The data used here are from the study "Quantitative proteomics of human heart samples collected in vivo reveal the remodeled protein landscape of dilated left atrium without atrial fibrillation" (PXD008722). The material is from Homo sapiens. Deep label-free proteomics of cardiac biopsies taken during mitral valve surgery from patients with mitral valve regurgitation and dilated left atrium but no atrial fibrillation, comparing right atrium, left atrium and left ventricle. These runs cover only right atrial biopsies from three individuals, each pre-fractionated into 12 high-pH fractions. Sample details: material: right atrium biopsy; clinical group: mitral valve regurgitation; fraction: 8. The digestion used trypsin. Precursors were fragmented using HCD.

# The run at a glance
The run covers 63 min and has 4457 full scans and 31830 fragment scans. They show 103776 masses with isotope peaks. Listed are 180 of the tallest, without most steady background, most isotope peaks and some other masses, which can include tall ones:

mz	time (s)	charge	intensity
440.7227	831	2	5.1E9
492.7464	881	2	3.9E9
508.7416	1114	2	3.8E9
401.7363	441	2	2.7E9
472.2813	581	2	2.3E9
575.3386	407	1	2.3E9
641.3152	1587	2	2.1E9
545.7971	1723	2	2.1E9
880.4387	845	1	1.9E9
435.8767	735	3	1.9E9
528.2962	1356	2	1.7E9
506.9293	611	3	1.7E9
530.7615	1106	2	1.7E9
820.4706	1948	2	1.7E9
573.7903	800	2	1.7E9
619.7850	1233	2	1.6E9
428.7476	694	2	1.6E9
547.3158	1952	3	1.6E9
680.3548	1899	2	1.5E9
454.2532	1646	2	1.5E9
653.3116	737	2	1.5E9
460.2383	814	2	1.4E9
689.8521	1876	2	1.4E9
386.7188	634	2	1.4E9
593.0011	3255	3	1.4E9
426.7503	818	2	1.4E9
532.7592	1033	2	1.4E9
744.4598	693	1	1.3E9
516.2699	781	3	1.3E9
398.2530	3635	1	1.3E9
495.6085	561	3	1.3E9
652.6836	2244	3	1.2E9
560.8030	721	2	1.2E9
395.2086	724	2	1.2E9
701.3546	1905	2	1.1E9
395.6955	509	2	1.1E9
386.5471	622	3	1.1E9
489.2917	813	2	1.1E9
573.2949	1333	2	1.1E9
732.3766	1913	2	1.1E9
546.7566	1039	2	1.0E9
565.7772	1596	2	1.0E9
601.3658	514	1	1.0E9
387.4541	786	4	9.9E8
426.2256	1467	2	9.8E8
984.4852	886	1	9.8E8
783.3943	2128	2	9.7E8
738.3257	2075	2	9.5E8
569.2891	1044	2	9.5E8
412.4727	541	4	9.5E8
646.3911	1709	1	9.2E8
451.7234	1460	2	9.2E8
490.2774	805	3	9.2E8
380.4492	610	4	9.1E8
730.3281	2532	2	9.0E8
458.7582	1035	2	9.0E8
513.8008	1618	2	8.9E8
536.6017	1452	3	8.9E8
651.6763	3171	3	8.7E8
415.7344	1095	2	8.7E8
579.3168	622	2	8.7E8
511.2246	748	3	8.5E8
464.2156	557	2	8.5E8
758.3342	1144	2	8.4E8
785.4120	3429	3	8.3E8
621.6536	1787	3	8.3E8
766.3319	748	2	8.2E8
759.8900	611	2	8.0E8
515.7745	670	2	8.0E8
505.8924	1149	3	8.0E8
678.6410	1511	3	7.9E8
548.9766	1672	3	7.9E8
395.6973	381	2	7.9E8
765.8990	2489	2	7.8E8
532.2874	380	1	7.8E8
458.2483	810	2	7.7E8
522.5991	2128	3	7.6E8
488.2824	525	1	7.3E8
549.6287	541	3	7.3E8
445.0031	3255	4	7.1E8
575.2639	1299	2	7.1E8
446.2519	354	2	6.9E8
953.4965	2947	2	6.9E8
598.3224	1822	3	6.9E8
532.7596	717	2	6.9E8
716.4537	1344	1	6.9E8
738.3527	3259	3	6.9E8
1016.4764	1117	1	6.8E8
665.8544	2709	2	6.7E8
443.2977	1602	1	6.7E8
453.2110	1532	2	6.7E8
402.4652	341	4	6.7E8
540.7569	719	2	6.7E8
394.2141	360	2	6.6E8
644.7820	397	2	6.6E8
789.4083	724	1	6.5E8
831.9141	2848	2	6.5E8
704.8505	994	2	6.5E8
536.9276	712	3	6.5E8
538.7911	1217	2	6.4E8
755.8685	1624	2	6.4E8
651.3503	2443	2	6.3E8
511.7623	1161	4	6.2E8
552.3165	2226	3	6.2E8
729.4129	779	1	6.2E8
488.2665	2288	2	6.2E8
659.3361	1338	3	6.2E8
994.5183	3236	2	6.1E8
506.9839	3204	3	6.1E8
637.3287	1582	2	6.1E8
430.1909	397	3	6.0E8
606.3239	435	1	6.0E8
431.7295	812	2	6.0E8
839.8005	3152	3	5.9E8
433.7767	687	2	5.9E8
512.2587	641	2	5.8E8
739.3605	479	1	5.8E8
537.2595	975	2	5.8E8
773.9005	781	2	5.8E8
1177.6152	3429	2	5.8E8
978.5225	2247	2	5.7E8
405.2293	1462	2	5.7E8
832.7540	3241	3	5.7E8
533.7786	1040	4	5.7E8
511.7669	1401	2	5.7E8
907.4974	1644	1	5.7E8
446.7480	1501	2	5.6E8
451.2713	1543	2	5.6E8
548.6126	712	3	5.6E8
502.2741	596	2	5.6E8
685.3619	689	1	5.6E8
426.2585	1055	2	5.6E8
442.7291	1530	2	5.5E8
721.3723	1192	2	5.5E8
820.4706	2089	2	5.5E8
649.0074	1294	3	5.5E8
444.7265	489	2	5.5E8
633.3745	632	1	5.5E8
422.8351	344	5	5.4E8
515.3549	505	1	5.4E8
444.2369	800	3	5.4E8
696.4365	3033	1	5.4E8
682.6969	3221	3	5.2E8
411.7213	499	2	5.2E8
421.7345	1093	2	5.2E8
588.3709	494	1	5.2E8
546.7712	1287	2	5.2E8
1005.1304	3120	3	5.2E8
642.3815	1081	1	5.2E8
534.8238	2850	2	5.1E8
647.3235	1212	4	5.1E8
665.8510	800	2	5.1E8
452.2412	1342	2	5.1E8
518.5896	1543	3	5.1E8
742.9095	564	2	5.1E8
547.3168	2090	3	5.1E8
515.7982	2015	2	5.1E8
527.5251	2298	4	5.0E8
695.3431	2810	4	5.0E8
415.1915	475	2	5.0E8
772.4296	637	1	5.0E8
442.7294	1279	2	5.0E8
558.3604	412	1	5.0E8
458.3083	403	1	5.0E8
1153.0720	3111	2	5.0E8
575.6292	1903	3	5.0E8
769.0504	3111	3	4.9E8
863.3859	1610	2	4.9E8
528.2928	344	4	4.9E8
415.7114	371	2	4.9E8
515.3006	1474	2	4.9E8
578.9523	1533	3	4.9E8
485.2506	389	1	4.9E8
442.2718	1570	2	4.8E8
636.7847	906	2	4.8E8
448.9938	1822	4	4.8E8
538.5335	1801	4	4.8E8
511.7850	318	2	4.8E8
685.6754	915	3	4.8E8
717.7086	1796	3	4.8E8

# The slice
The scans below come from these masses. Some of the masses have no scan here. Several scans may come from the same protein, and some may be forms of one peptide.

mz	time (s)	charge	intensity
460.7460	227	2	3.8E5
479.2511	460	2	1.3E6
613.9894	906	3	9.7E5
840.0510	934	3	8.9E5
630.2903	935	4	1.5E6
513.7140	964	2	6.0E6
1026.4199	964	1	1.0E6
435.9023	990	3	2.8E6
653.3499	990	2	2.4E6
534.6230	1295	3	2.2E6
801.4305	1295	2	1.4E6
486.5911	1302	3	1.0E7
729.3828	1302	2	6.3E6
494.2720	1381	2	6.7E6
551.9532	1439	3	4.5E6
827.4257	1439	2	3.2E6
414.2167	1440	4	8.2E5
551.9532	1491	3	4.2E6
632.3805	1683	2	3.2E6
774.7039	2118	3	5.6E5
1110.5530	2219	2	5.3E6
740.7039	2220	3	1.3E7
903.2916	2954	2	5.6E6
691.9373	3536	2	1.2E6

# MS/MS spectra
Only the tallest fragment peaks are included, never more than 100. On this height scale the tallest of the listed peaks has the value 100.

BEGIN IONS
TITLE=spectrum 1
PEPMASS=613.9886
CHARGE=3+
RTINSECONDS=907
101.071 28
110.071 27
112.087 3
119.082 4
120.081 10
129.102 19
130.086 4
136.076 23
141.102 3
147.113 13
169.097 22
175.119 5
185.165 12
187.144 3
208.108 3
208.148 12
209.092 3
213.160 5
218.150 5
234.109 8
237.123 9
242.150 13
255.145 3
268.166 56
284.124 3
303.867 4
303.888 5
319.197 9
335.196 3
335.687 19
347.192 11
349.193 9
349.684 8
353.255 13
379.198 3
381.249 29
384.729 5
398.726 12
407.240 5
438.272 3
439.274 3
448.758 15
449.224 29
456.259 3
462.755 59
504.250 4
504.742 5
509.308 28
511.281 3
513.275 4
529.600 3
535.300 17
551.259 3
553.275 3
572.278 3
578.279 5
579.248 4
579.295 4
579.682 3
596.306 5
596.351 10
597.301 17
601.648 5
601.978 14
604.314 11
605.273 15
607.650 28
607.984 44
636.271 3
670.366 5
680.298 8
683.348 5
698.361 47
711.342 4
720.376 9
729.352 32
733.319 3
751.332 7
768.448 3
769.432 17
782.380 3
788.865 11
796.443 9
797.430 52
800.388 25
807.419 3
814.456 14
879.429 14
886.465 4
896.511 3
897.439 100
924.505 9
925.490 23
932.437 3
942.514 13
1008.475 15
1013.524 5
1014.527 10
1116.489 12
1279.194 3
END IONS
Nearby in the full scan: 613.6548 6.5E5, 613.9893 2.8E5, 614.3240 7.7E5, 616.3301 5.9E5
Proposed sequence: QPIRGYVQPADTGHTAK isolated at M+1
Confidence in the match: 98%
Runners-up: n/a
Source protein: Supervillin (SVIL, O95425)
Labelled peaks: 101.071 is a1+ | 110.071 is Imm-H | 112.087 is Imm-R-NH3 | 129.102 is y1-H2O+ | 130.086 is y1-NH3+ | 136.076 is Imm-Y | 141.102 is int PA-CO | 147.113 is y1+ | 169.097 is int PA | 208.108 is b2-H2O+ | 209.092 is b2-NH3+ | 218.150 is y2+ | 284.124 is int PAD | 319.197 is y3+ | 349.193 is b6-H2O++ | 349.684 is b6-NH3++ | 398.726 is b7-H2O++ | 449.224 is y9++ | 456.259 is y4+ | 462.755 is b8-H2O++ | 504.250 is y10-H2O++ | 504.742 is y10-NH3++ | 511.281 is b9-H2O++ | 513.275 is y5+ | 535.300 is b5-NH3+ | 579.248 is int PADTGH | 597.301 is y6-NH3+ | 604.314 is b11-H2O++ | 607.650 is precursor-H2O+++ | 607.984 is precursor-NH3+++ | 683.348 is b13-H2O++ | 698.361 is b6-NH3+ | 711.342 is y7-H2O+ | 729.352 is y7+ | 782.380 is y8-H2O+ | 796.443 is b7-H2O+ | 797.430 is b7-NH3+ | 800.388 is y8+ | 807.419 is y15++ | 814.456 is b7+ | 879.429 is y9-H2O+ | 897.439 is y9+ | 924.505 is b8-H2O+ | 925.490 is b8-NH3+ | 942.514 is b8+ | 1008.475 is y10-NH3+

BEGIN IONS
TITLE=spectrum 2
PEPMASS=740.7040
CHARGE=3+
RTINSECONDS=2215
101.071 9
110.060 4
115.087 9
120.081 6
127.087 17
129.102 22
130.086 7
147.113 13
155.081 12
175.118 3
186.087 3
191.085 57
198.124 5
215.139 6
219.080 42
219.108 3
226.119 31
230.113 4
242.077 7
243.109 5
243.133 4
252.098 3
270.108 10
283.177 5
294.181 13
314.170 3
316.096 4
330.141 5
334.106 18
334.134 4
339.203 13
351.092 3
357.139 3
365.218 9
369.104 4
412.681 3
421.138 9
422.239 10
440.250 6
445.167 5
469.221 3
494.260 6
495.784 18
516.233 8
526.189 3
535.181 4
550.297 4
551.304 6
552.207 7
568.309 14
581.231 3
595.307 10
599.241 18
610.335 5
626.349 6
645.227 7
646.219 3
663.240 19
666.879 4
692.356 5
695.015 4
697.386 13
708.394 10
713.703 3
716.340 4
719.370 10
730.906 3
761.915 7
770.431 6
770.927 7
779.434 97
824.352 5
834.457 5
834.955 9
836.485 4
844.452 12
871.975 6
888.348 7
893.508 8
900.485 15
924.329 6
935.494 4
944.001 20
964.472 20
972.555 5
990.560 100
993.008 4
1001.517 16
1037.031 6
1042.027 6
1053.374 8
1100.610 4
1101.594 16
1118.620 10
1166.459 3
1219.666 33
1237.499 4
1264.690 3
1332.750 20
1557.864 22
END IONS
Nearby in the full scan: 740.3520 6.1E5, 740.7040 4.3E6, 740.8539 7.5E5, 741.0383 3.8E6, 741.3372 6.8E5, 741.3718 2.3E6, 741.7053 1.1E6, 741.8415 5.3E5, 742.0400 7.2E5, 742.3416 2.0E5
Proposed sequence: M[+15.9949]ADSGGQPQLTQPGKLTEAFK
Confidence in the match: 99%
Runners-up: n/a
Source protein: Protein NDRG2 (NDRG2, Q9UN36)
Labelled peaks: 101.071 is Imm-Q | 120.081 is Imm-F | 129.102 is y1-H2O+ | 130.086 is y1-NH3+ | 147.113 is y1+ | 155.081 is b2-CH4SO+ | 186.087 is int GQ | 191.085 is a2+ | 198.124 is int QP-CO | 215.139 is int LT | 219.080 is b2+ | 226.119 is int QP | 230.113 is int TQ | 243.109 is int GGQ | 270.108 is b3-CH4SO+ | 283.177 is int PGK | 294.181 is y2+ | 316.096 is b3-H2O+ | 330.141 is int SGGQ | 334.106 is b3+ | 339.203 is int PQL | 357.139 is b4-CH4SO+ | 365.218 is y3+ | 421.138 is b4+ | 440.250 is int PQLT | 494.260 is y4+ | 495.784 is y9++ | 535.181 is b6+ | 551.304 is y10-NH3++ | 568.309 is int PQLTQ | 595.307 is y5+ | 599.241 is b7-CH4SO+ | 610.335 is y11++ | 626.349 is int PGKLTE | 645.227 is b7-H2O+ | 646.219 is b7-NH3+ | 663.240 is b7+ | 666.879 is y12++ | 708.394 is y6+ | 719.370 is precursor-CH4SO+++ | 730.906 is y13++ | 770.431 is y14-H2O++ | 770.927 is y14-NH3++ | 779.434 is y14++ | 824.352 is b9-CH4SO+ | 834.457 is y15-H2O++ | 834.955 is y15-NH3++ | 836.485 is y7+ | 871.975 is y16++ | 888.348 is b9+ | 893.508 is y8+ | 900.485 is y17++ | 935.494 is y18-NH3++ | 944.001 is y18++ | 972.555 is y9-H2O+ | 990.560 is y9+ | 993.008 is y19-NH3++ | 1001.517 is y19++ | 1037.031 is y20++ | 1100.610 is y10-H2O+ | 1101.594 is y10-NH3+ | 1118.620 is y10+ | 1219.666 is y11+ | 1332.750 is y12+ | 1557.864 is y14+

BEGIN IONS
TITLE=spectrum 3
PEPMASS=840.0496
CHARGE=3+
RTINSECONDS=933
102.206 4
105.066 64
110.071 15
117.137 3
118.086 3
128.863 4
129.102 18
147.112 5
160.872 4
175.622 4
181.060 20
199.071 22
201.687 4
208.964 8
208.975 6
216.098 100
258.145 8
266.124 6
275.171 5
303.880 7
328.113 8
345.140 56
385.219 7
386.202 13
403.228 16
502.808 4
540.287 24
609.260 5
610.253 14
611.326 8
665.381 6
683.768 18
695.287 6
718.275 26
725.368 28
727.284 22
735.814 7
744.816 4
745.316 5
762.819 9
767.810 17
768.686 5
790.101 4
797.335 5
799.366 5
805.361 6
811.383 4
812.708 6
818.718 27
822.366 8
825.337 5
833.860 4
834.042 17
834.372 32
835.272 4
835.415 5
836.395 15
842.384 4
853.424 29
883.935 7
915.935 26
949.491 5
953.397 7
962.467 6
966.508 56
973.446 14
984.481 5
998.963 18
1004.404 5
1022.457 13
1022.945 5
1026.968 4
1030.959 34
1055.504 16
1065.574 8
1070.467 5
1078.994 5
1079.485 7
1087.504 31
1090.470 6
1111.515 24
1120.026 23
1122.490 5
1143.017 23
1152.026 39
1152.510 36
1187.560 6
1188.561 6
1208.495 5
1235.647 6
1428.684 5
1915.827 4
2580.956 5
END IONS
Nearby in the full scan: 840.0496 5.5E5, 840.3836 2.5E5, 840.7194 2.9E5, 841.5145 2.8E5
Proposed sequence: SQEIDDHQHEM[+15.9949]SVLQNAHQQK
Confidence in the match: 99%
Runners-up: n/a
Source protein: Thyroid receptor-interacting protein 11 (TRIP11, Q15643)
Labelled peaks: 110.071 is Imm-H | 129.102 is y1-H2O+ | 147.112 is y1+ | 199.071 is b2-NH3+ | 216.098 is b2+ | 258.145 is y2-NH3+ | 266.124 is int HQ | 275.171 is y2+ | 328.113 is b3-NH3+ | 345.140 is b3+ | 385.219 is y3-H2O+ | 386.202 is y3-NH3+ | 403.228 is y3+ | 540.287 is y4+ | 610.253 is b10++ | 611.326 is y5+ | 683.768 is b11++ | 718.275 is b12-H2O++ | 725.368 is y6+ | 727.284 is b12++ | 767.810 is b13-H2O++ | 797.335 is a7+ | 818.718 is precursor-CH4SO+++ | 825.337 is b7+ | 834.042 is precursor-H2O+++ | 834.372 is precursor-NH3+++ | 836.395 is y7-NH3+ | 853.424 is y7+ | 883.935 is y15-CH4SO++ | 915.935 is y15++ | 949.491 is y8-NH3+ | 953.397 is b8+ | 966.508 is y8+ | 973.446 is y16++ | 998.963 is y17-CH4SO++ | 1022.457 is y17-NH3++ | 1030.959 is y17++ | 1055.504 is y18-CH4SO++ | 1065.574 is y9+ | 1078.994 is y18-NH3++ | 1087.504 is y18++ | 1120.026 is y19-CH4SO++ | 1122.490 is b19++ | 1143.017 is y19-H2O++ | 1152.026 is y19++ | 1235.647 is y11-CH4SO+ | 1428.684 is y12+

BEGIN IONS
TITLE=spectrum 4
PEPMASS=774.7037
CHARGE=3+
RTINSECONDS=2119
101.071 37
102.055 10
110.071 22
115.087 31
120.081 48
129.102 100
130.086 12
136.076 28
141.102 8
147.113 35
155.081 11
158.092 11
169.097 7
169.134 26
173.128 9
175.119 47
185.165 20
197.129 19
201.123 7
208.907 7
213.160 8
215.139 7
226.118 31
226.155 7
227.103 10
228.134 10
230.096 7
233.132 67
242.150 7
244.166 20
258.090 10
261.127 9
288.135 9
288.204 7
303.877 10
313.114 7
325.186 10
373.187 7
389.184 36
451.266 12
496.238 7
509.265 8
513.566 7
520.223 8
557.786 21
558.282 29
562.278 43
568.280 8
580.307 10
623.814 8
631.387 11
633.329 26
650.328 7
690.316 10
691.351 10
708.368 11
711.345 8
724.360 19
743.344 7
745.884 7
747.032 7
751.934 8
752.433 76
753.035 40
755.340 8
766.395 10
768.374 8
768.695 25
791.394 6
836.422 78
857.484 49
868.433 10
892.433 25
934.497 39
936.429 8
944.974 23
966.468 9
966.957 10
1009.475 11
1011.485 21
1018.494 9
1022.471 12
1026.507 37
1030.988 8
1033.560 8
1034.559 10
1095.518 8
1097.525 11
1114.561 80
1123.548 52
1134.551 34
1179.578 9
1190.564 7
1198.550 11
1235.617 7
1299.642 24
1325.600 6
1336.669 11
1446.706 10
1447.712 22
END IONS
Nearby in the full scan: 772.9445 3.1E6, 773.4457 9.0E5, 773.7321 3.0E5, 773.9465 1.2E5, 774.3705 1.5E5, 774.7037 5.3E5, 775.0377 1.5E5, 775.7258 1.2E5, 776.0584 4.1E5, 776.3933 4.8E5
Proposed sequence: M[+15.9949]IQMEPQFGGAPC[+57.0215]PETVQRK isolated at M+2
Confidence in the match: 95%
Runners-up: n/a
Source protein: Spondin-1 (SPON1, Q9HCB6)
Labelled peaks: 101.071 is Imm-Q | 102.055 is Imm-E | 120.081 is Imm-F | 129.102 is y1-H2O+ | 130.086 is y1-NH3+ | 147.113 is y1+ | 197.129 is b2-CH4SO+ | 226.118 is int GAP | 233.132 is a2+ | 261.127 is b2+ | 325.186 is b3-CH4SO+ | 373.187 is int IQM | 389.184 is b3+ | 509.265 is y8++ | 520.223 is b4+ | 557.786 is y9++ | 631.387 is y5+ | 650.328 is y12++ | 836.422 is y15++ | 857.484 is y7+ | 892.433 is y16-NH3++ | 966.468 is y17++ | 1097.525 is y9-NH3+ | 1114.561 is y9+ | 1299.642 is y12+ | 1446.706 is y13+ | 1447.712 is y13+ M+1

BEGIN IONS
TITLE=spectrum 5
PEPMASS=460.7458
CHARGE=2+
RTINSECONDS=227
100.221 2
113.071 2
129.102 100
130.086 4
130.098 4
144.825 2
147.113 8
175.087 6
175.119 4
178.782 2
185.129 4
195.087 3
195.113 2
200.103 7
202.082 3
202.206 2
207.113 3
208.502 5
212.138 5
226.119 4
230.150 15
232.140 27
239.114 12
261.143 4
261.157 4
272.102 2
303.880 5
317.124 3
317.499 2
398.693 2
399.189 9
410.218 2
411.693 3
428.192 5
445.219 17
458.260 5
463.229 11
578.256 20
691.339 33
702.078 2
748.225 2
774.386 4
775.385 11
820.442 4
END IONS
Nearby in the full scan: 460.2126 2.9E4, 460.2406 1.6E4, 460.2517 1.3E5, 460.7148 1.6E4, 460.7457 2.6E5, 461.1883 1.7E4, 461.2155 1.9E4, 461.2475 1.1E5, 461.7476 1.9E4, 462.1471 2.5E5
Proposed sequence: TKIDW[+15.9949]NK
Confidence in the match: 90%
Runners-up: n/a
Source protein: F-actin-capping protein subunit alpha-1 (CAPZA1, P52907) (or a close relative)
Labelled peaks: 129.102 is y1-H2O+ | 130.086 is y1-NH3+ | 147.113 is y1+ | 212.138 is b2-H2O+ | 230.150 is b2+ | 261.157 is y2+ | 410.218 is y6++ | 445.219 is y3-H2O+ | 458.260 is b4+ | 463.229 is y3+ | 578.256 is y4+ | 691.339 is y5+

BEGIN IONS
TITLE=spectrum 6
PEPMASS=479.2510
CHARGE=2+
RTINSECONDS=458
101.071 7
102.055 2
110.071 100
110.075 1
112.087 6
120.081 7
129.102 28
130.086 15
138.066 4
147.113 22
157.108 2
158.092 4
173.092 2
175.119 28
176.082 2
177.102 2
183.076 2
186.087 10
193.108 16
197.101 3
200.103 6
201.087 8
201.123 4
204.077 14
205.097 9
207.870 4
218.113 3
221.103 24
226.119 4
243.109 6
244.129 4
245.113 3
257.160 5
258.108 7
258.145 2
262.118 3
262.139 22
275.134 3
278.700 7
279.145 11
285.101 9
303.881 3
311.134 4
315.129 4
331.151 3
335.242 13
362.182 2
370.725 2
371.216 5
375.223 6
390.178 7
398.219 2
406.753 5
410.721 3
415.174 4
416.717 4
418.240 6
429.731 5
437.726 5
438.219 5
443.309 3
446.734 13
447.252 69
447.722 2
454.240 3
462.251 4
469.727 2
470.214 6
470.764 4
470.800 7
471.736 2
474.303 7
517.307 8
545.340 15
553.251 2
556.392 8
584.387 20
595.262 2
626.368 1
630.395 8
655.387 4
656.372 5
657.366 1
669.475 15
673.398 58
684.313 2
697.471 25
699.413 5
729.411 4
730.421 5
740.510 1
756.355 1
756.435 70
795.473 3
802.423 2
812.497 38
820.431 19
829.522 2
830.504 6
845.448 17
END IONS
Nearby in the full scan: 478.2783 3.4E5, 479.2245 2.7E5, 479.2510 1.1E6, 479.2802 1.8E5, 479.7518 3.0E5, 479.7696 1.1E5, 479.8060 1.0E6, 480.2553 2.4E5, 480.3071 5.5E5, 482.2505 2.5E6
Proposed sequence: HM[+15.9949]QASLVR
Confidence in the match: 99%
Runners-up: n/a
Source protein: Huntingtin-interacting protein 1-related protein (HIP1R, O75146)
Labelled peaks: 101.071 is Imm-Q | 110.071 is Imm-H | 112.087 is Imm-R-NH3 | 157.108 is y1-H2O+ | 158.092 is y1-NH3+ | 175.119 is y1+ | 221.103 is b2-CH4SO+ | 257.160 is y2-NH3+ | 285.101 is b2+ | 410.721 is y7++ | 447.252 is precursor-CH4SO++ | 474.303 is y4+ | 545.340 is y5+ | 655.387 is y6-H2O+ | 656.372 is y6-NH3+ | 673.398 is y6+ | 684.313 is b6+ | 756.435 is y7-CH4SO+ | 802.423 is y7-H2O+ | 820.431 is y7+
Likely interfering peptide: RKSVLLDK [z=2] - 147.113 is y1+ | 262.139 is y2+ | 375.223 is y3+ | 584.387 is b5+ | 697.471 is b6+ | 812.497 is b7+

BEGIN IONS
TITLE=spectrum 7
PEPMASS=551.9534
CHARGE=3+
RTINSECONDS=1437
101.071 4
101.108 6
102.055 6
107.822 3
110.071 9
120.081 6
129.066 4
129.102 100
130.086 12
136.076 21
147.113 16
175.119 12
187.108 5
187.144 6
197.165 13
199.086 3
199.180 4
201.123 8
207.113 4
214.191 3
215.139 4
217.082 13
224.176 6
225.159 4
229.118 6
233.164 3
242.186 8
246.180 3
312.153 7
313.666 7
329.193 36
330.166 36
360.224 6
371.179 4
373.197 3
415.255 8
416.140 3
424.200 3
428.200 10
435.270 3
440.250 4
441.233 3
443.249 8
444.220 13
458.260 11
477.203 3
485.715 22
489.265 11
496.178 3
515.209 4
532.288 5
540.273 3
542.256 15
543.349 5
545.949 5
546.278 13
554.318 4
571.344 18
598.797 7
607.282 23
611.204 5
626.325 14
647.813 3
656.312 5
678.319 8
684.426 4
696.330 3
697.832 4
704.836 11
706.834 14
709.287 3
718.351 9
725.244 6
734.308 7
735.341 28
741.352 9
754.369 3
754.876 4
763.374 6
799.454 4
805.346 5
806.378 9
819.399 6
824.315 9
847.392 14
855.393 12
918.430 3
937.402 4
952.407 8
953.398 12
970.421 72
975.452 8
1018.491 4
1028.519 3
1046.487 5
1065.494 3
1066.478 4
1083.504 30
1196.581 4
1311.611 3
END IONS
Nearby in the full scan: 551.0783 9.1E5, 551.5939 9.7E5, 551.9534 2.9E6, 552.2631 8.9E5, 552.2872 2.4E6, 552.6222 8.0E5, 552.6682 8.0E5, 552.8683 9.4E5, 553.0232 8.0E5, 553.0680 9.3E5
Proposed sequence: KLTDIIN[+0.9840]NDHENVK
Confidence in the match: 99%
Runners-up: n/a
Source protein: Glycerol-3-phosphate dehydrogenase 1-like protein (GPD1L, Q8N335)
Labelled peaks: 101.108 is a1+ | 102.055 is Imm-E | 110.071 is Imm-H | 129.102 is y1-H2O+ | 130.086 is y1-NH3+ | 147.113 is y1+ | 187.144 is int LT-CO | 201.123 is int DI-CO | 214.191 is a2+ | 215.139 is int LT | 217.082 is int TD | 224.176 is b2-H2O+ | 225.159 is b2-NH3+ | 229.118 is int DI | 242.186 is b2+ | 246.180 is y2+ | 312.153 is int LTD-H2O | 313.666 is y5++ | 330.166 is int LTD | 360.224 is y3+ | 371.179 is y6++ | 428.200 is y7++ | 440.250 is b4-H2O+ | 441.233 is b4-NH3+ | 443.249 is int LTDI | 458.260 is b4+ | 477.203 is y8-NH3++ | 485.715 is y8++ | 489.265 is y4+ | 496.178 is int NDHE | 542.256 is y9++ | 543.349 is a5+ | 545.949 is precursor-H2O+++ | 546.278 is precursor-NH3+++ | 554.318 is b5-NH3+ | 571.344 is b5+ | 598.797 is y10++ | 626.325 is y5+ | 647.813 is b11++ | 656.312 is y11++ | 684.426 is b6+ | 696.330 is b12-NH3++ | 697.832 is y12-H2O++ | 704.836 is b12++ | 706.834 is y12++ | 741.352 is y6+ | 754.369 is b13++ | 754.876 is b13++ M+1 | 763.374 is y13++ | 799.454 is b7+ | 855.393 is y7+ | 952.407 is y8-H2O+ | 953.398 is y8-NH3+ | 970.421 is y8+ | 1028.519 is b9+ | 1065.494 is y9-H2O+ | 1066.478 is y9-NH3+ | 1083.504 is y9+ | 1196.581 is y10+ | 1311.611 is y11+

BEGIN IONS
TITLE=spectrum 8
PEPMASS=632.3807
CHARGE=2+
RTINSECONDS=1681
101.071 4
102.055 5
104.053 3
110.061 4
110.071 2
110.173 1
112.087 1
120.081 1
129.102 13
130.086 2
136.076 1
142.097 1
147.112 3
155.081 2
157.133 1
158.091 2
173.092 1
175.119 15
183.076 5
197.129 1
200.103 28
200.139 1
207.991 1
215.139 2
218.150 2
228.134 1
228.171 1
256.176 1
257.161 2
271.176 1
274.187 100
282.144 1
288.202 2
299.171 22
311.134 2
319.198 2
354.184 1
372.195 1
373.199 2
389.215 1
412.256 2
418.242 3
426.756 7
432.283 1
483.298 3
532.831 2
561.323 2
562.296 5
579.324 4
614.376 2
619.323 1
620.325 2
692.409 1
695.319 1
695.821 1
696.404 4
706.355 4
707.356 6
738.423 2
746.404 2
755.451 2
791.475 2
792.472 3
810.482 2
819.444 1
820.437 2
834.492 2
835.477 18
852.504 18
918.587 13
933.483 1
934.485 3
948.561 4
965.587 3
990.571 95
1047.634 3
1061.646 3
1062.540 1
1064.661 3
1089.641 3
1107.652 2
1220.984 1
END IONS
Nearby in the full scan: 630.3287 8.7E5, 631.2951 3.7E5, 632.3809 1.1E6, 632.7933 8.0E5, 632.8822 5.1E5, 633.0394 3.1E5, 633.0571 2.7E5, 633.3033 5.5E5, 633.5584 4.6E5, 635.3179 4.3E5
Proposed sequence: AQVLPPLRDVR
Confidence in the match: 99%
Runners-up: n/a
Source protein: Chaperone Ric-8A (RIC8A, Q9NPQ8)
Labelled peaks: 101.071 is Imm-Q | 112.087 is Imm-R-NH3 | 158.091 is y1-NH3+ | 175.119 is y1+ | 183.076 is b2-NH3+ | 200.103 is b2+ | 200.139 is int QV-CO | 228.134 is int QV | 256.176 is y2-H2O+ | 257.161 is y2-NH3+ | 271.176 is a3+ | 274.187 is y2+ | 282.144 is b3-NH3+ | 299.171 is b3+ | 389.215 is y3+ | 412.256 is b4+ | 418.242 is y7-NH3++ | 426.756 is y7++ | 483.298 is y8++ | 532.831 is y9++ | 579.324 is int PPLRD | 738.423 is y6-NH3+ | 755.451 is y6+ | 834.492 is y7-H2O+ | 835.477 is y7-NH3+ | 852.504 is y7+ | 948.561 is y8-NH3+ | 965.587 is y8+ | 990.571 is b9+ | 1047.634 is y9-NH3+ | 1061.646 is a10+ | 1064.661 is y9+ | 1089.641 is b10+

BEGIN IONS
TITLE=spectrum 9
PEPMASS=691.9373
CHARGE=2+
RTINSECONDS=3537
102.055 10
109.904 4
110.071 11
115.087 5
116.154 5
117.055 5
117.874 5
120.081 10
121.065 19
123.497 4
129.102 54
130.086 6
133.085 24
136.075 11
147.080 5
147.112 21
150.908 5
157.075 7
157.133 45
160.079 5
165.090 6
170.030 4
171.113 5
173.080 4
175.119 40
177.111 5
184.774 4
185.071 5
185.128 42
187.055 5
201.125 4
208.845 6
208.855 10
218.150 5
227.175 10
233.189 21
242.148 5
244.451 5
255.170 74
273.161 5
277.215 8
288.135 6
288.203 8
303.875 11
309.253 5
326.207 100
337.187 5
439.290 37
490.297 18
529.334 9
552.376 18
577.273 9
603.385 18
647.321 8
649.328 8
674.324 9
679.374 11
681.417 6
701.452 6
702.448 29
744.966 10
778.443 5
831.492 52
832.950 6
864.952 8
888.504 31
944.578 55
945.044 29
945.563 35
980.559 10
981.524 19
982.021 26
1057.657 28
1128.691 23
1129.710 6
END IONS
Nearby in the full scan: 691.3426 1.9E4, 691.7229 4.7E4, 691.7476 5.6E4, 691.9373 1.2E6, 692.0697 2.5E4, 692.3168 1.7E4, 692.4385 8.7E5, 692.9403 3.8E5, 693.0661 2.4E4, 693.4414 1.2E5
Proposed sequence: [+27.9949]-LIALLEVLSQKK
Confidence in the match: 90%
Runners-up: n/a
Source protein: Filamin-A (FLNA, P21333)
Labelled peaks: 102.055 is Imm-E | 129.102 is y1-H2O+ | 130.086 is y1-NH3+ | 147.112 is y1+ | 157.133 is int IA-CO | 185.128 is int IA | 201.125 is int LS | 227.175 is a2+ | 255.170 is b2+ | 326.207 is b3+ | 439.290 is b4+ | 490.297 is y4+ | 529.334 is y9++ | 552.376 is b5+ | 603.385 is y5+ | 681.417 is b6+ | 702.448 is y6+ | 831.492 is y7+ | 944.578 is y8+ | 1057.657 is y9+ | 1128.691 is y10+

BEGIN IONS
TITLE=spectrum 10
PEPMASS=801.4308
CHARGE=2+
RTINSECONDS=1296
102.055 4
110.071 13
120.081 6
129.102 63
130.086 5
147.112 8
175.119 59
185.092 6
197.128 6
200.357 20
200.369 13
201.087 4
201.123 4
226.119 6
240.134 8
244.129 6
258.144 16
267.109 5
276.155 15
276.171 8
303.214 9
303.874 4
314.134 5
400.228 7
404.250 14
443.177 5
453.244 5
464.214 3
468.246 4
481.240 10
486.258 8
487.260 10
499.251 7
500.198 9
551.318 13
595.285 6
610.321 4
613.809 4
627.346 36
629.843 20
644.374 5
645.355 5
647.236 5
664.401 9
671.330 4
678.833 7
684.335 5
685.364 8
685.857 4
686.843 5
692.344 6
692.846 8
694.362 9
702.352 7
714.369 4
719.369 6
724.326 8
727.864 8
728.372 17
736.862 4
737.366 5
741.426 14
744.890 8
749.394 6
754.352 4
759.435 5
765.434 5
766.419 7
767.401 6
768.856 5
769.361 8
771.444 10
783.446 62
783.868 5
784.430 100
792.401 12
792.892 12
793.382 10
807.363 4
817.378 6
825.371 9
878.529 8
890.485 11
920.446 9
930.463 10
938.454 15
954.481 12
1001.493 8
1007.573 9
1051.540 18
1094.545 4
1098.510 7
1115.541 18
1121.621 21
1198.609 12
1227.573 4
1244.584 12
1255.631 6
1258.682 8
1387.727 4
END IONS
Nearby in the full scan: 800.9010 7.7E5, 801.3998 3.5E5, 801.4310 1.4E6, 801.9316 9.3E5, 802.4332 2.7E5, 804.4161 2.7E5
Proposed sequence: LTEHNETILFKEK
Confidence in the match: 99%
Runners-up: n/a
Source protein: Supervillin (SVIL, O95425)
Labelled peaks: 102.055 is Imm-E | 110.071 is Imm-H | 120.081 is Imm-F | 129.102 is y1-H2O+ | 130.086 is y1-NH3+ | 147.112 is y1+ | 197.128 is b2-H2O+ | 258.144 is y2-H2O+ | 276.155 is y2+ | 404.250 is y3+ | 453.244 is a4+ | 481.240 is b4+ | 551.318 is y4+ | 595.285 is b5+ | 629.843 is y10++ | 664.401 is y5+ | 685.364 is y11-H2O++ | 685.857 is y11-NH3++ | 694.362 is y11++ | 719.369 is b12-H2O++ | 724.326 is b6+ | 728.372 is b12++ | 744.890 is y12++ | 807.363 is b7-H2O+ | 825.371 is b7+ | 878.529 is y7+ | 920.446 is b8-H2O+ | 938.454 is b8+ | 1007.573 is y8+ | 1051.540 is b9+ | 1121.621 is y9+ | 1198.609 is b10+ | 1258.682 is y10+ | 1387.727 is y11+

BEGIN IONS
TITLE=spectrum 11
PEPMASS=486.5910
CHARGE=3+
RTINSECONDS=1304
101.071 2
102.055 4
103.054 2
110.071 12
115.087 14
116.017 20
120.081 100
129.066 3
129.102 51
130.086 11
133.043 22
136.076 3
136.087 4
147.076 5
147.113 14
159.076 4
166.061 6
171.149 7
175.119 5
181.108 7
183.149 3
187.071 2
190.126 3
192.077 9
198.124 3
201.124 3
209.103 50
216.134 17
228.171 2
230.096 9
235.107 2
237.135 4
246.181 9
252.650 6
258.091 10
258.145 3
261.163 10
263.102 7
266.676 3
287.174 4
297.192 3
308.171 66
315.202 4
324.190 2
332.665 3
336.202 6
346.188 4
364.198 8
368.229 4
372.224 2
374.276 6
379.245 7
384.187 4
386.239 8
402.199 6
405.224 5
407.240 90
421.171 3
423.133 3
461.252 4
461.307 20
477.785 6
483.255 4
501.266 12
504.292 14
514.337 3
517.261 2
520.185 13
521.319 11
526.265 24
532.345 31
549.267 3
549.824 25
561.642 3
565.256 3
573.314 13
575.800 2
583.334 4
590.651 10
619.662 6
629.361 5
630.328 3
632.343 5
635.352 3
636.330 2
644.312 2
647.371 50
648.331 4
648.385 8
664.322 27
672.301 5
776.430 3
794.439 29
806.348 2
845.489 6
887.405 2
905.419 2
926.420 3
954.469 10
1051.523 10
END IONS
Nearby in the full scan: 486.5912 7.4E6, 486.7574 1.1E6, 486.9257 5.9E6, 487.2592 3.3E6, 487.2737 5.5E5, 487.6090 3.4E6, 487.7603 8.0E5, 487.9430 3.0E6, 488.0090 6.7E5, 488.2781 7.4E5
Proposed sequence: AHVVPC[+57.0215]FDASKVK
Confidence in the match: 99%
Runners-up: n/a
Source protein: Filamin-A (FLNA, P21333)
Labelled peaks: 110.071 is Imm-H | 120.081 is Imm-F | 129.102 is y1-H2O+ | 130.086 is y1-NH3+ | 133.043 is Imm-C(cam) | 147.113 is y1+ | 159.076 is int AS | 181.108 is a2+ | 187.071 is int DA | 198.124 is int SK-H2O | 209.103 is b2+ | 216.134 is int SK | 228.171 is y2-H2O+ | 230.096 is int PC[+57.0215]-CO | 235.107 is int FD-CO | 237.135 is int HV | 246.181 is y2+ | 252.650 is b5++ | 258.091 is int PC[+57.0215] | 263.102 is int FD | 266.676 is y5++ | 297.192 is int SKV-H2O | 308.171 is b3+ | 315.202 is int SKV | 324.190 is y6++ | 332.665 is b6++ | 336.202 is int HVV | 374.276 is y3+ | 379.245 is a4+ | 386.239 is int ASKV | 402.199 is int DASK | 407.240 is b4+ | 421.171 is int FDAS | 423.133 is int C[+57.0215]FD | 461.307 is y4+ | 504.292 is b5+ | 514.337 is y5-H2O+ | 517.261 is y9-H2O++ | 520.185 is int PC[+57.0215]FD | 526.265 is y9++ | 532.345 is y5+ | 575.800 is y10++ | 629.361 is y6-H2O+ | 636.330 is a6+ | 647.371 is y6+ | 664.322 is b6+ | 776.430 is y7-H2O+ | 794.439 is y7+ | 926.420 is b8+ | 954.469 is y8+ | 1051.523 is y9+

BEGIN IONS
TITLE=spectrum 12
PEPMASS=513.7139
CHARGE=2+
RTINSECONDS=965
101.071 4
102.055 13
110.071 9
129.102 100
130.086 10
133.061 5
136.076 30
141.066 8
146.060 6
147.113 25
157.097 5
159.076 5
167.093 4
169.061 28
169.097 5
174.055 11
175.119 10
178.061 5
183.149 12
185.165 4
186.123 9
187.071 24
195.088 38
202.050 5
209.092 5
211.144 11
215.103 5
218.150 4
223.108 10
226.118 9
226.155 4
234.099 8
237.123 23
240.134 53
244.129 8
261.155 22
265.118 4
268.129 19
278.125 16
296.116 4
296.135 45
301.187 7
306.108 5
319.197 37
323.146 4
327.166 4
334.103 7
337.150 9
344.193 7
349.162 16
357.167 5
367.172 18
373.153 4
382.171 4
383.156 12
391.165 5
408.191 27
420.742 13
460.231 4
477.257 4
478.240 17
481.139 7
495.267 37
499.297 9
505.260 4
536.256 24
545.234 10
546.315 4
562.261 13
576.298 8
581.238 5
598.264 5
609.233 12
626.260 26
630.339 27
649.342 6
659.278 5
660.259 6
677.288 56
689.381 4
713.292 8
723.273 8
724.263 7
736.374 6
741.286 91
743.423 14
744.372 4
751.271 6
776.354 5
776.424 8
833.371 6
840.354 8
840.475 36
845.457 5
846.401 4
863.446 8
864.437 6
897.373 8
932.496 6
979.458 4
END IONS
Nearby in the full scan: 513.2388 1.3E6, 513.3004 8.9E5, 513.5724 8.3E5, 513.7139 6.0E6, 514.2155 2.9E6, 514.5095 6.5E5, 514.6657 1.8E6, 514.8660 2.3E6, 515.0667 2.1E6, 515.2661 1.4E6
Proposed sequence: EGVDW[+31.9898]M[+15.9949]NK
Confidence in the match: 90%
Runners-up: n/a
Source protein: NADH dehydrogenase [ubiquinone] flavoprotein 1, mitochondrial (NDUFV1, P49821)
Labelled peaks: 102.055 is a1+ | 129.102 is y1-H2O+ | 130.086 is y1-NH3+ | 147.113 is y1+ | 159.076 is a2+ | 169.061 is b2-H2O+ | 187.071 is b2+ | 244.129 is y2-NH3+ | 261.155 is y2+ | 268.129 is b3-H2O+ | 344.193 is y3-CH4SO+ | 383.156 is b4-H2O+ | 391.165 is y3-NH3+ | 408.191 is y3+ | 481.139 is int DW[+31.9898]M[+15.9949] | 562.261 is y4-CH4SO+ | 609.233 is y4-NH3+ | 626.260 is y4+ | 677.288 is y5-CH4SO+ | 723.273 is y5-H2O+ | 724.263 is y5-NH3+ | 741.286 is y5+ | 776.354 is y6-CH4SO+ | 840.354 is y6+ | 897.373 is y7+

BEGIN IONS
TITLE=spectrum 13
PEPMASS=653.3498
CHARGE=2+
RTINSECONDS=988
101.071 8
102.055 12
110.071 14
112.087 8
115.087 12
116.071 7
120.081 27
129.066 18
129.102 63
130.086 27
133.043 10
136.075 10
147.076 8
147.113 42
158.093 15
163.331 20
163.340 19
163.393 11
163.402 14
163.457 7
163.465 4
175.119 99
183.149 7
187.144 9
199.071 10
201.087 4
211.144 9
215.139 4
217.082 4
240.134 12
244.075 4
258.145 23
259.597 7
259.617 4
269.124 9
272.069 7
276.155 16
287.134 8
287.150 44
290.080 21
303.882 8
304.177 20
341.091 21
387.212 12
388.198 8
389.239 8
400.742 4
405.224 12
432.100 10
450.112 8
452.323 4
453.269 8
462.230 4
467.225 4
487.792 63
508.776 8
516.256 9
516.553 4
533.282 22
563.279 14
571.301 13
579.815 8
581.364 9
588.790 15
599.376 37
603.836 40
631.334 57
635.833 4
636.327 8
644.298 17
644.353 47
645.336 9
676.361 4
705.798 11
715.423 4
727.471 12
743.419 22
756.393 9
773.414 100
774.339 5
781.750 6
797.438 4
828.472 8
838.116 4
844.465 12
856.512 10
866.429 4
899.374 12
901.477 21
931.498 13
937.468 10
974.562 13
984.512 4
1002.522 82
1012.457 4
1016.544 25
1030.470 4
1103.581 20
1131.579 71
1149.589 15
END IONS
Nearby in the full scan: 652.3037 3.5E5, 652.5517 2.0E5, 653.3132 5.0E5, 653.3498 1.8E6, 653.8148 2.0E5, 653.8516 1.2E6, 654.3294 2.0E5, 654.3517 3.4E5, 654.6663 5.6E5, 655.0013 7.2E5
Proposed sequence: FRTQPITSAER
Confidence in the match: 99%
Runners-up: n/a
Source protein: Supervillin (SVIL, O95425)
Labelled peaks: 101.071 is Imm-Q | 102.055 is Imm-E | 112.087 is Imm-R-NH3 | 120.081 is Imm-F | 158.093 is y1-NH3+ | 175.119 is y1+ | 183.149 is int PI-CO | 187.144 is int IT-CO | 201.087 is int AE | 211.144 is int PI | 215.139 is int IT | 287.134 is y2-NH3+ | 287.150 is b2-NH3+ | 304.177 is b2+ | 387.212 is y7++ | 388.198 is b3-NH3+ | 405.224 is b3+ | 462.230 is y4+ | 516.256 is b4-NH3+ | 533.282 is b4+ | 563.279 is y5+ | 571.301 is y10-NH3++ | 579.815 is y10++ | 676.361 is y6+ | 715.423 is a6+ | 743.419 is b6+ | 756.393 is y7-NH3+ | 773.414 is y7+ | 844.465 is b7+ | 901.477 is y8+ | 931.498 is b8+ | 1103.581 is a10+ | 1131.579 is b10+
Likely interfering peptide: EC[+57.0215]C[+57.0215]EKPLLEK [z=2] - 147.113 is y1+ | 276.155 is y2+ | 290.080 is b2+ | 389.239 is y3+ | 450.112 is b3+ | 599.376 is y5+ | 727.471 is y6+ | 856.512 is y7+ | 1016.544 is y8+ | 1030.470 is b8+

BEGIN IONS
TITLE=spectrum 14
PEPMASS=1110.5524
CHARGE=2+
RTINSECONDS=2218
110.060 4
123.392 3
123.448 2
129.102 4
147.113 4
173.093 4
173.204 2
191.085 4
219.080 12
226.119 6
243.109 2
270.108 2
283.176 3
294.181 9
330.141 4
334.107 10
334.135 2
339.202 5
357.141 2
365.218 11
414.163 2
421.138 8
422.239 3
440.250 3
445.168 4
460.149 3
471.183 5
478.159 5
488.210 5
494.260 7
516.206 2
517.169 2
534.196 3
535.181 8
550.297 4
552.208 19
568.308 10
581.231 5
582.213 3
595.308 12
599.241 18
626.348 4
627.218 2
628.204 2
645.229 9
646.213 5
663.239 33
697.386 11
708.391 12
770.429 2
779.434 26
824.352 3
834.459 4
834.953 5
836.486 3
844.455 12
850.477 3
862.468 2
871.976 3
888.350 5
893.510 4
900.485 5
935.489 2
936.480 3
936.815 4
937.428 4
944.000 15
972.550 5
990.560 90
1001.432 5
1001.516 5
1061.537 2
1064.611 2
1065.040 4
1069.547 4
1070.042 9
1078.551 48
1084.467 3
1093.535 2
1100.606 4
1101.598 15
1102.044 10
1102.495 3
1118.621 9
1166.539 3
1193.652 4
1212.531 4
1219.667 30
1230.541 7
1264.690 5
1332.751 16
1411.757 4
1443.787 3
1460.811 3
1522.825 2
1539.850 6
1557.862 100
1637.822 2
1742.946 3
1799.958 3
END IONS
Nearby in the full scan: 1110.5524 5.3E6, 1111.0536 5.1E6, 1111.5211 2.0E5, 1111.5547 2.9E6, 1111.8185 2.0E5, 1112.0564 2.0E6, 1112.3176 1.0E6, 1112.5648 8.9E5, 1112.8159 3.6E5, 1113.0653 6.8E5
Same neutral mass as scan 2, in a different charge state and at about the same time. The peaks in common include scan 2's y11+, y12+, y14+, y14++, y16++, y17++, y18++ and y19++.
Proposed sequence: M[+15.9949]ADSGGQPQLTQPGKLTEAFK
Confidence in the match: 99%
Runners-up: n/a
Source protein: Protein NDRG2 (NDRG2, Q9UN36)
Labelled peaks: 129.102 is y1-H2O+ | 147.113 is y1+ | 191.085 is a2+ | 219.080 is b2+ | 226.119 is int QP | 243.109 is int GGQ | 270.108 is b3-CH4SO+ | 283.176 is int PGK | 294.181 is y2+ | 330.141 is int SGGQ | 334.107 is b3+ | 339.202 is int PQL | 357.141 is b4-CH4SO+ | 365.218 is y3+ | 414.163 is b5-CH4SO+ | 421.138 is b4+ | 440.250 is int PQLT | 460.149 is b5-H2O+ | 471.183 is b6-CH4SO+ | 478.159 is b5+ | 494.260 is y4+ | 517.169 is b6-H2O+ | 535.181 is b6+ | 568.308 is int PQLTQ | 595.308 is y5+ | 599.241 is b7-CH4SO+ | 626.348 is int PGKLTE | 645.229 is b7-H2O+ | 646.213 is b7-NH3+ | 663.239 is b7+ | 708.391 is y6+ | 770.429 is y14-H2O++ | 779.434 is y14++ | 824.352 is b9-CH4SO+ | 834.459 is y15-H2O++ | 834.953 is y15-NH3++ | 836.486 is y7+ | 871.976 is y16++ | 888.350 is b9+ | 893.510 is y8+ | 900.485 is y17++ | 935.489 is y18-NH3++ | 944.000 is y18++ | 972.550 is y9-H2O+ | 990.560 is y9+ | 1001.432 is b10+ | 1001.516 is y19++ | 1078.551 is precursor-CH4SO++ | 1084.467 is b11-H2O+ | 1100.606 is y10-H2O+ | 1101.598 is y10-NH3+ | 1102.044 is precursor-NH3++ | 1118.621 is y10+ | 1166.539 is b12-CH4SO+ | 1212.531 is b12-H2O+ | 1219.667 is y11+ | 1230.541 is b12+ | 1332.751 is y12+ | 1443.787 is y13-NH3+ | 1460.811 is y13+ | 1539.850 is y14-H2O+ | 1557.862 is y14+ | 1742.946 is y16+ | 1799.958 is y17+

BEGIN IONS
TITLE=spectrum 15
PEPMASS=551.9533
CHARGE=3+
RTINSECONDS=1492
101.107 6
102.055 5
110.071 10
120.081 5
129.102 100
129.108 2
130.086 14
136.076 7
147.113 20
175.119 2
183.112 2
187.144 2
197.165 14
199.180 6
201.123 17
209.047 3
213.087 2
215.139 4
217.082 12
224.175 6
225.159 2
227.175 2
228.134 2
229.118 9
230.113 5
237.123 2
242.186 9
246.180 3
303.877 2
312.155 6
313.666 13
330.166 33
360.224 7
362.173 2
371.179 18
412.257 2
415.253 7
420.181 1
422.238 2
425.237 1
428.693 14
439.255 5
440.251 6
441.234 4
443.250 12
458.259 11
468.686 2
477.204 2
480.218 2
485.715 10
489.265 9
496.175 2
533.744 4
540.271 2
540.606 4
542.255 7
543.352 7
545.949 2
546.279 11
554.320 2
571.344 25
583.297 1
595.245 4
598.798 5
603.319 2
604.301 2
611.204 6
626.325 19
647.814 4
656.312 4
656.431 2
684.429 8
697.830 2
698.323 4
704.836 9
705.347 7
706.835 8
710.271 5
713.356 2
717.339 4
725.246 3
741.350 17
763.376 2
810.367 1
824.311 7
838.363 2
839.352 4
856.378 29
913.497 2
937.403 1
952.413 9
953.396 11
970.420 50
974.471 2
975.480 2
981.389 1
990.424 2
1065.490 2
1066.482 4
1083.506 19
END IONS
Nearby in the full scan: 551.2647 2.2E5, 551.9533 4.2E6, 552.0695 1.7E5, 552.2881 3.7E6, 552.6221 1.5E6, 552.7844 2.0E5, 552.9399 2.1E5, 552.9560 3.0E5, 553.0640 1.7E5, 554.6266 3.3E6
The same precursor as scan 7. A modification may sit on another residue here, which would move the fragments between the two sites. Recurring here: scan 7's y8+, y8++, y9+, y9++, y10++, y11++, y12++ and y13++.
Proposed sequence: KLTDIINN[+0.9840]DHENVK
Confidence in the match: 99%
Runners-up: n/a
Source protein: Glycerol-3-phosphate dehydrogenase 1-like protein (GPD1L, Q8N335)
Labelled peaks: 101.107 is a1+ | 102.055 is Imm-E | 110.071 is Imm-H | 129.102 is y1-H2O+ | 130.086 is y1-NH3+ | 147.113 is y1+ | 187.144 is int LT-CO | 199.180 is int II-CO | 201.123 is int DI-CO | 215.139 is int LT | 217.082 is int TD | 224.175 is b2-H2O+ | 225.159 is b2-NH3+ | 227.175 is int II | 228.134 is int IN | 229.118 is int DI | 242.186 is b2+ | 246.180 is y2+ | 312.155 is int LTD-H2O | 313.666 is y5++ | 330.166 is int LTD | 360.224 is y3+ | 362.173 is y6-H2O++ | 371.179 is y6++ | 420.181 is y7-NH3++ | 428.693 is y7++ | 440.251 is b4-H2O+ | 441.234 is b4-NH3+ | 443.250 is int LTDI | 458.259 is b4+ | 477.204 is y8-NH3++ | 480.218 is int HENV | 485.715 is y8++ | 489.265 is y4+ | 496.175 is int DHEN | 533.744 is y9-NH3++ | 542.255 is y9++ | 543.352 is a5+ | 545.949 is precursor-H2O+++ | 546.279 is precursor-NH3+++ | 554.320 is b5-NH3+ | 571.344 is b5+ | 583.297 is b10++ | 598.798 is y10++ | 626.325 is y5+ | 647.814 is b11++ | 656.312 is y11++ | 656.431 is a6+ | 684.429 is b6+ | 697.830 is y12-H2O++ | 698.323 is y12-NH3++ | 704.836 is b12++ | 706.835 is y12++ | 741.350 is y6+ | 763.376 is y13++ | 838.363 is y7-H2O+ | 839.352 is y7-NH3+ | 856.378 is y7+ | 913.497 is b8+ | 952.413 is y8-H2O+ | 953.396 is y8-NH3+ | 970.420 is y8+ | 1065.490 is y9-H2O+ | 1066.482 is y9-NH3+ | 1083.506 is y9+

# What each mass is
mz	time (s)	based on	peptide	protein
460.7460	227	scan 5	TKIDW[+15.9949]NK	CAPZA1 (or a close relative)
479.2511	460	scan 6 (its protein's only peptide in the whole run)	HM[+15.9949]QASLVR	HIP1R (rests on one peptide)
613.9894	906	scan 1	QPIRGYVQPADTGHTAK isolated at M+1	SVIL
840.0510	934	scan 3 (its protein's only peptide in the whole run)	SQEIDDHQHEM[+15.9949]SVLQNAHQQK	TRIP11 (rests on one peptide)
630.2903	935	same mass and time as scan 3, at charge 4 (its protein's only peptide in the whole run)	SQEIDDHQHEM[+15.9949]SVLQNAHQQK	TRIP11 (rests on one peptide)
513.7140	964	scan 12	EGVDW[+31.9898]M[+15.9949]NK	NDUFV1
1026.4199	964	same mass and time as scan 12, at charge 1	EGVDW[+31.9898]M[+15.9949]NK	NDUFV1
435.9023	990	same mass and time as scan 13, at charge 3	FRTQPITSAER	SVIL
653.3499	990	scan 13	FRTQPITSAER	SVIL
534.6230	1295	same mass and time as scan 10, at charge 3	LTEHNETILFKEK	SVIL
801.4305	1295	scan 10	LTEHNETILFKEK	SVIL
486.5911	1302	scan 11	AHVVPC[+57.0215]FDASKVK	FLNA
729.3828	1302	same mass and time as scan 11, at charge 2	AHVVPC[+57.0215]FDASKVK	FLNA
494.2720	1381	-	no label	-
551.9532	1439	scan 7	KLTDIIN[+0.9840]NDHENVK	GPD1L
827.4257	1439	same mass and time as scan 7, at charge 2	KLTDIIN[+0.9840]NDHENVK	GPD1L
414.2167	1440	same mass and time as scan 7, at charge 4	KLTDIIN[+0.9840]NDHENVK	GPD1L
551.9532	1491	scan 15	KLTDIINN[+0.9840]DHENVK	GPD1L
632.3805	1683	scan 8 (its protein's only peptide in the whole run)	AQVLPPLRDVR	RIC8A (rests on one peptide)
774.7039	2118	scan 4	M[+15.9949]IQMEPQFGGAPC[+57.0215]PETVQRK isolated at M+2	SPON1
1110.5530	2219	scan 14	M[+15.9949]ADSGGQPQLTQPGKLTEAFK	NDRG2
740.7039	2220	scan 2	M[+15.9949]ADSGGQPQLTQPGKLTEAFK	NDRG2
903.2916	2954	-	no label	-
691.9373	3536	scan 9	[+27.9949]-LIALLEVLSQKK	FLNA

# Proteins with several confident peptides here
- Scans 1, 10 and 13: 3 peptides of Supervillin (SVIL, O95425). These scans cover residues 362-378, 655-665 and 1666-1678 of its 2214 residues.
- Scans 9 and 11: 2 peptides of Filamin-A (FLNA, P21333). These scans cover residues 77-88 and 1152-1164 of its 2647 residues.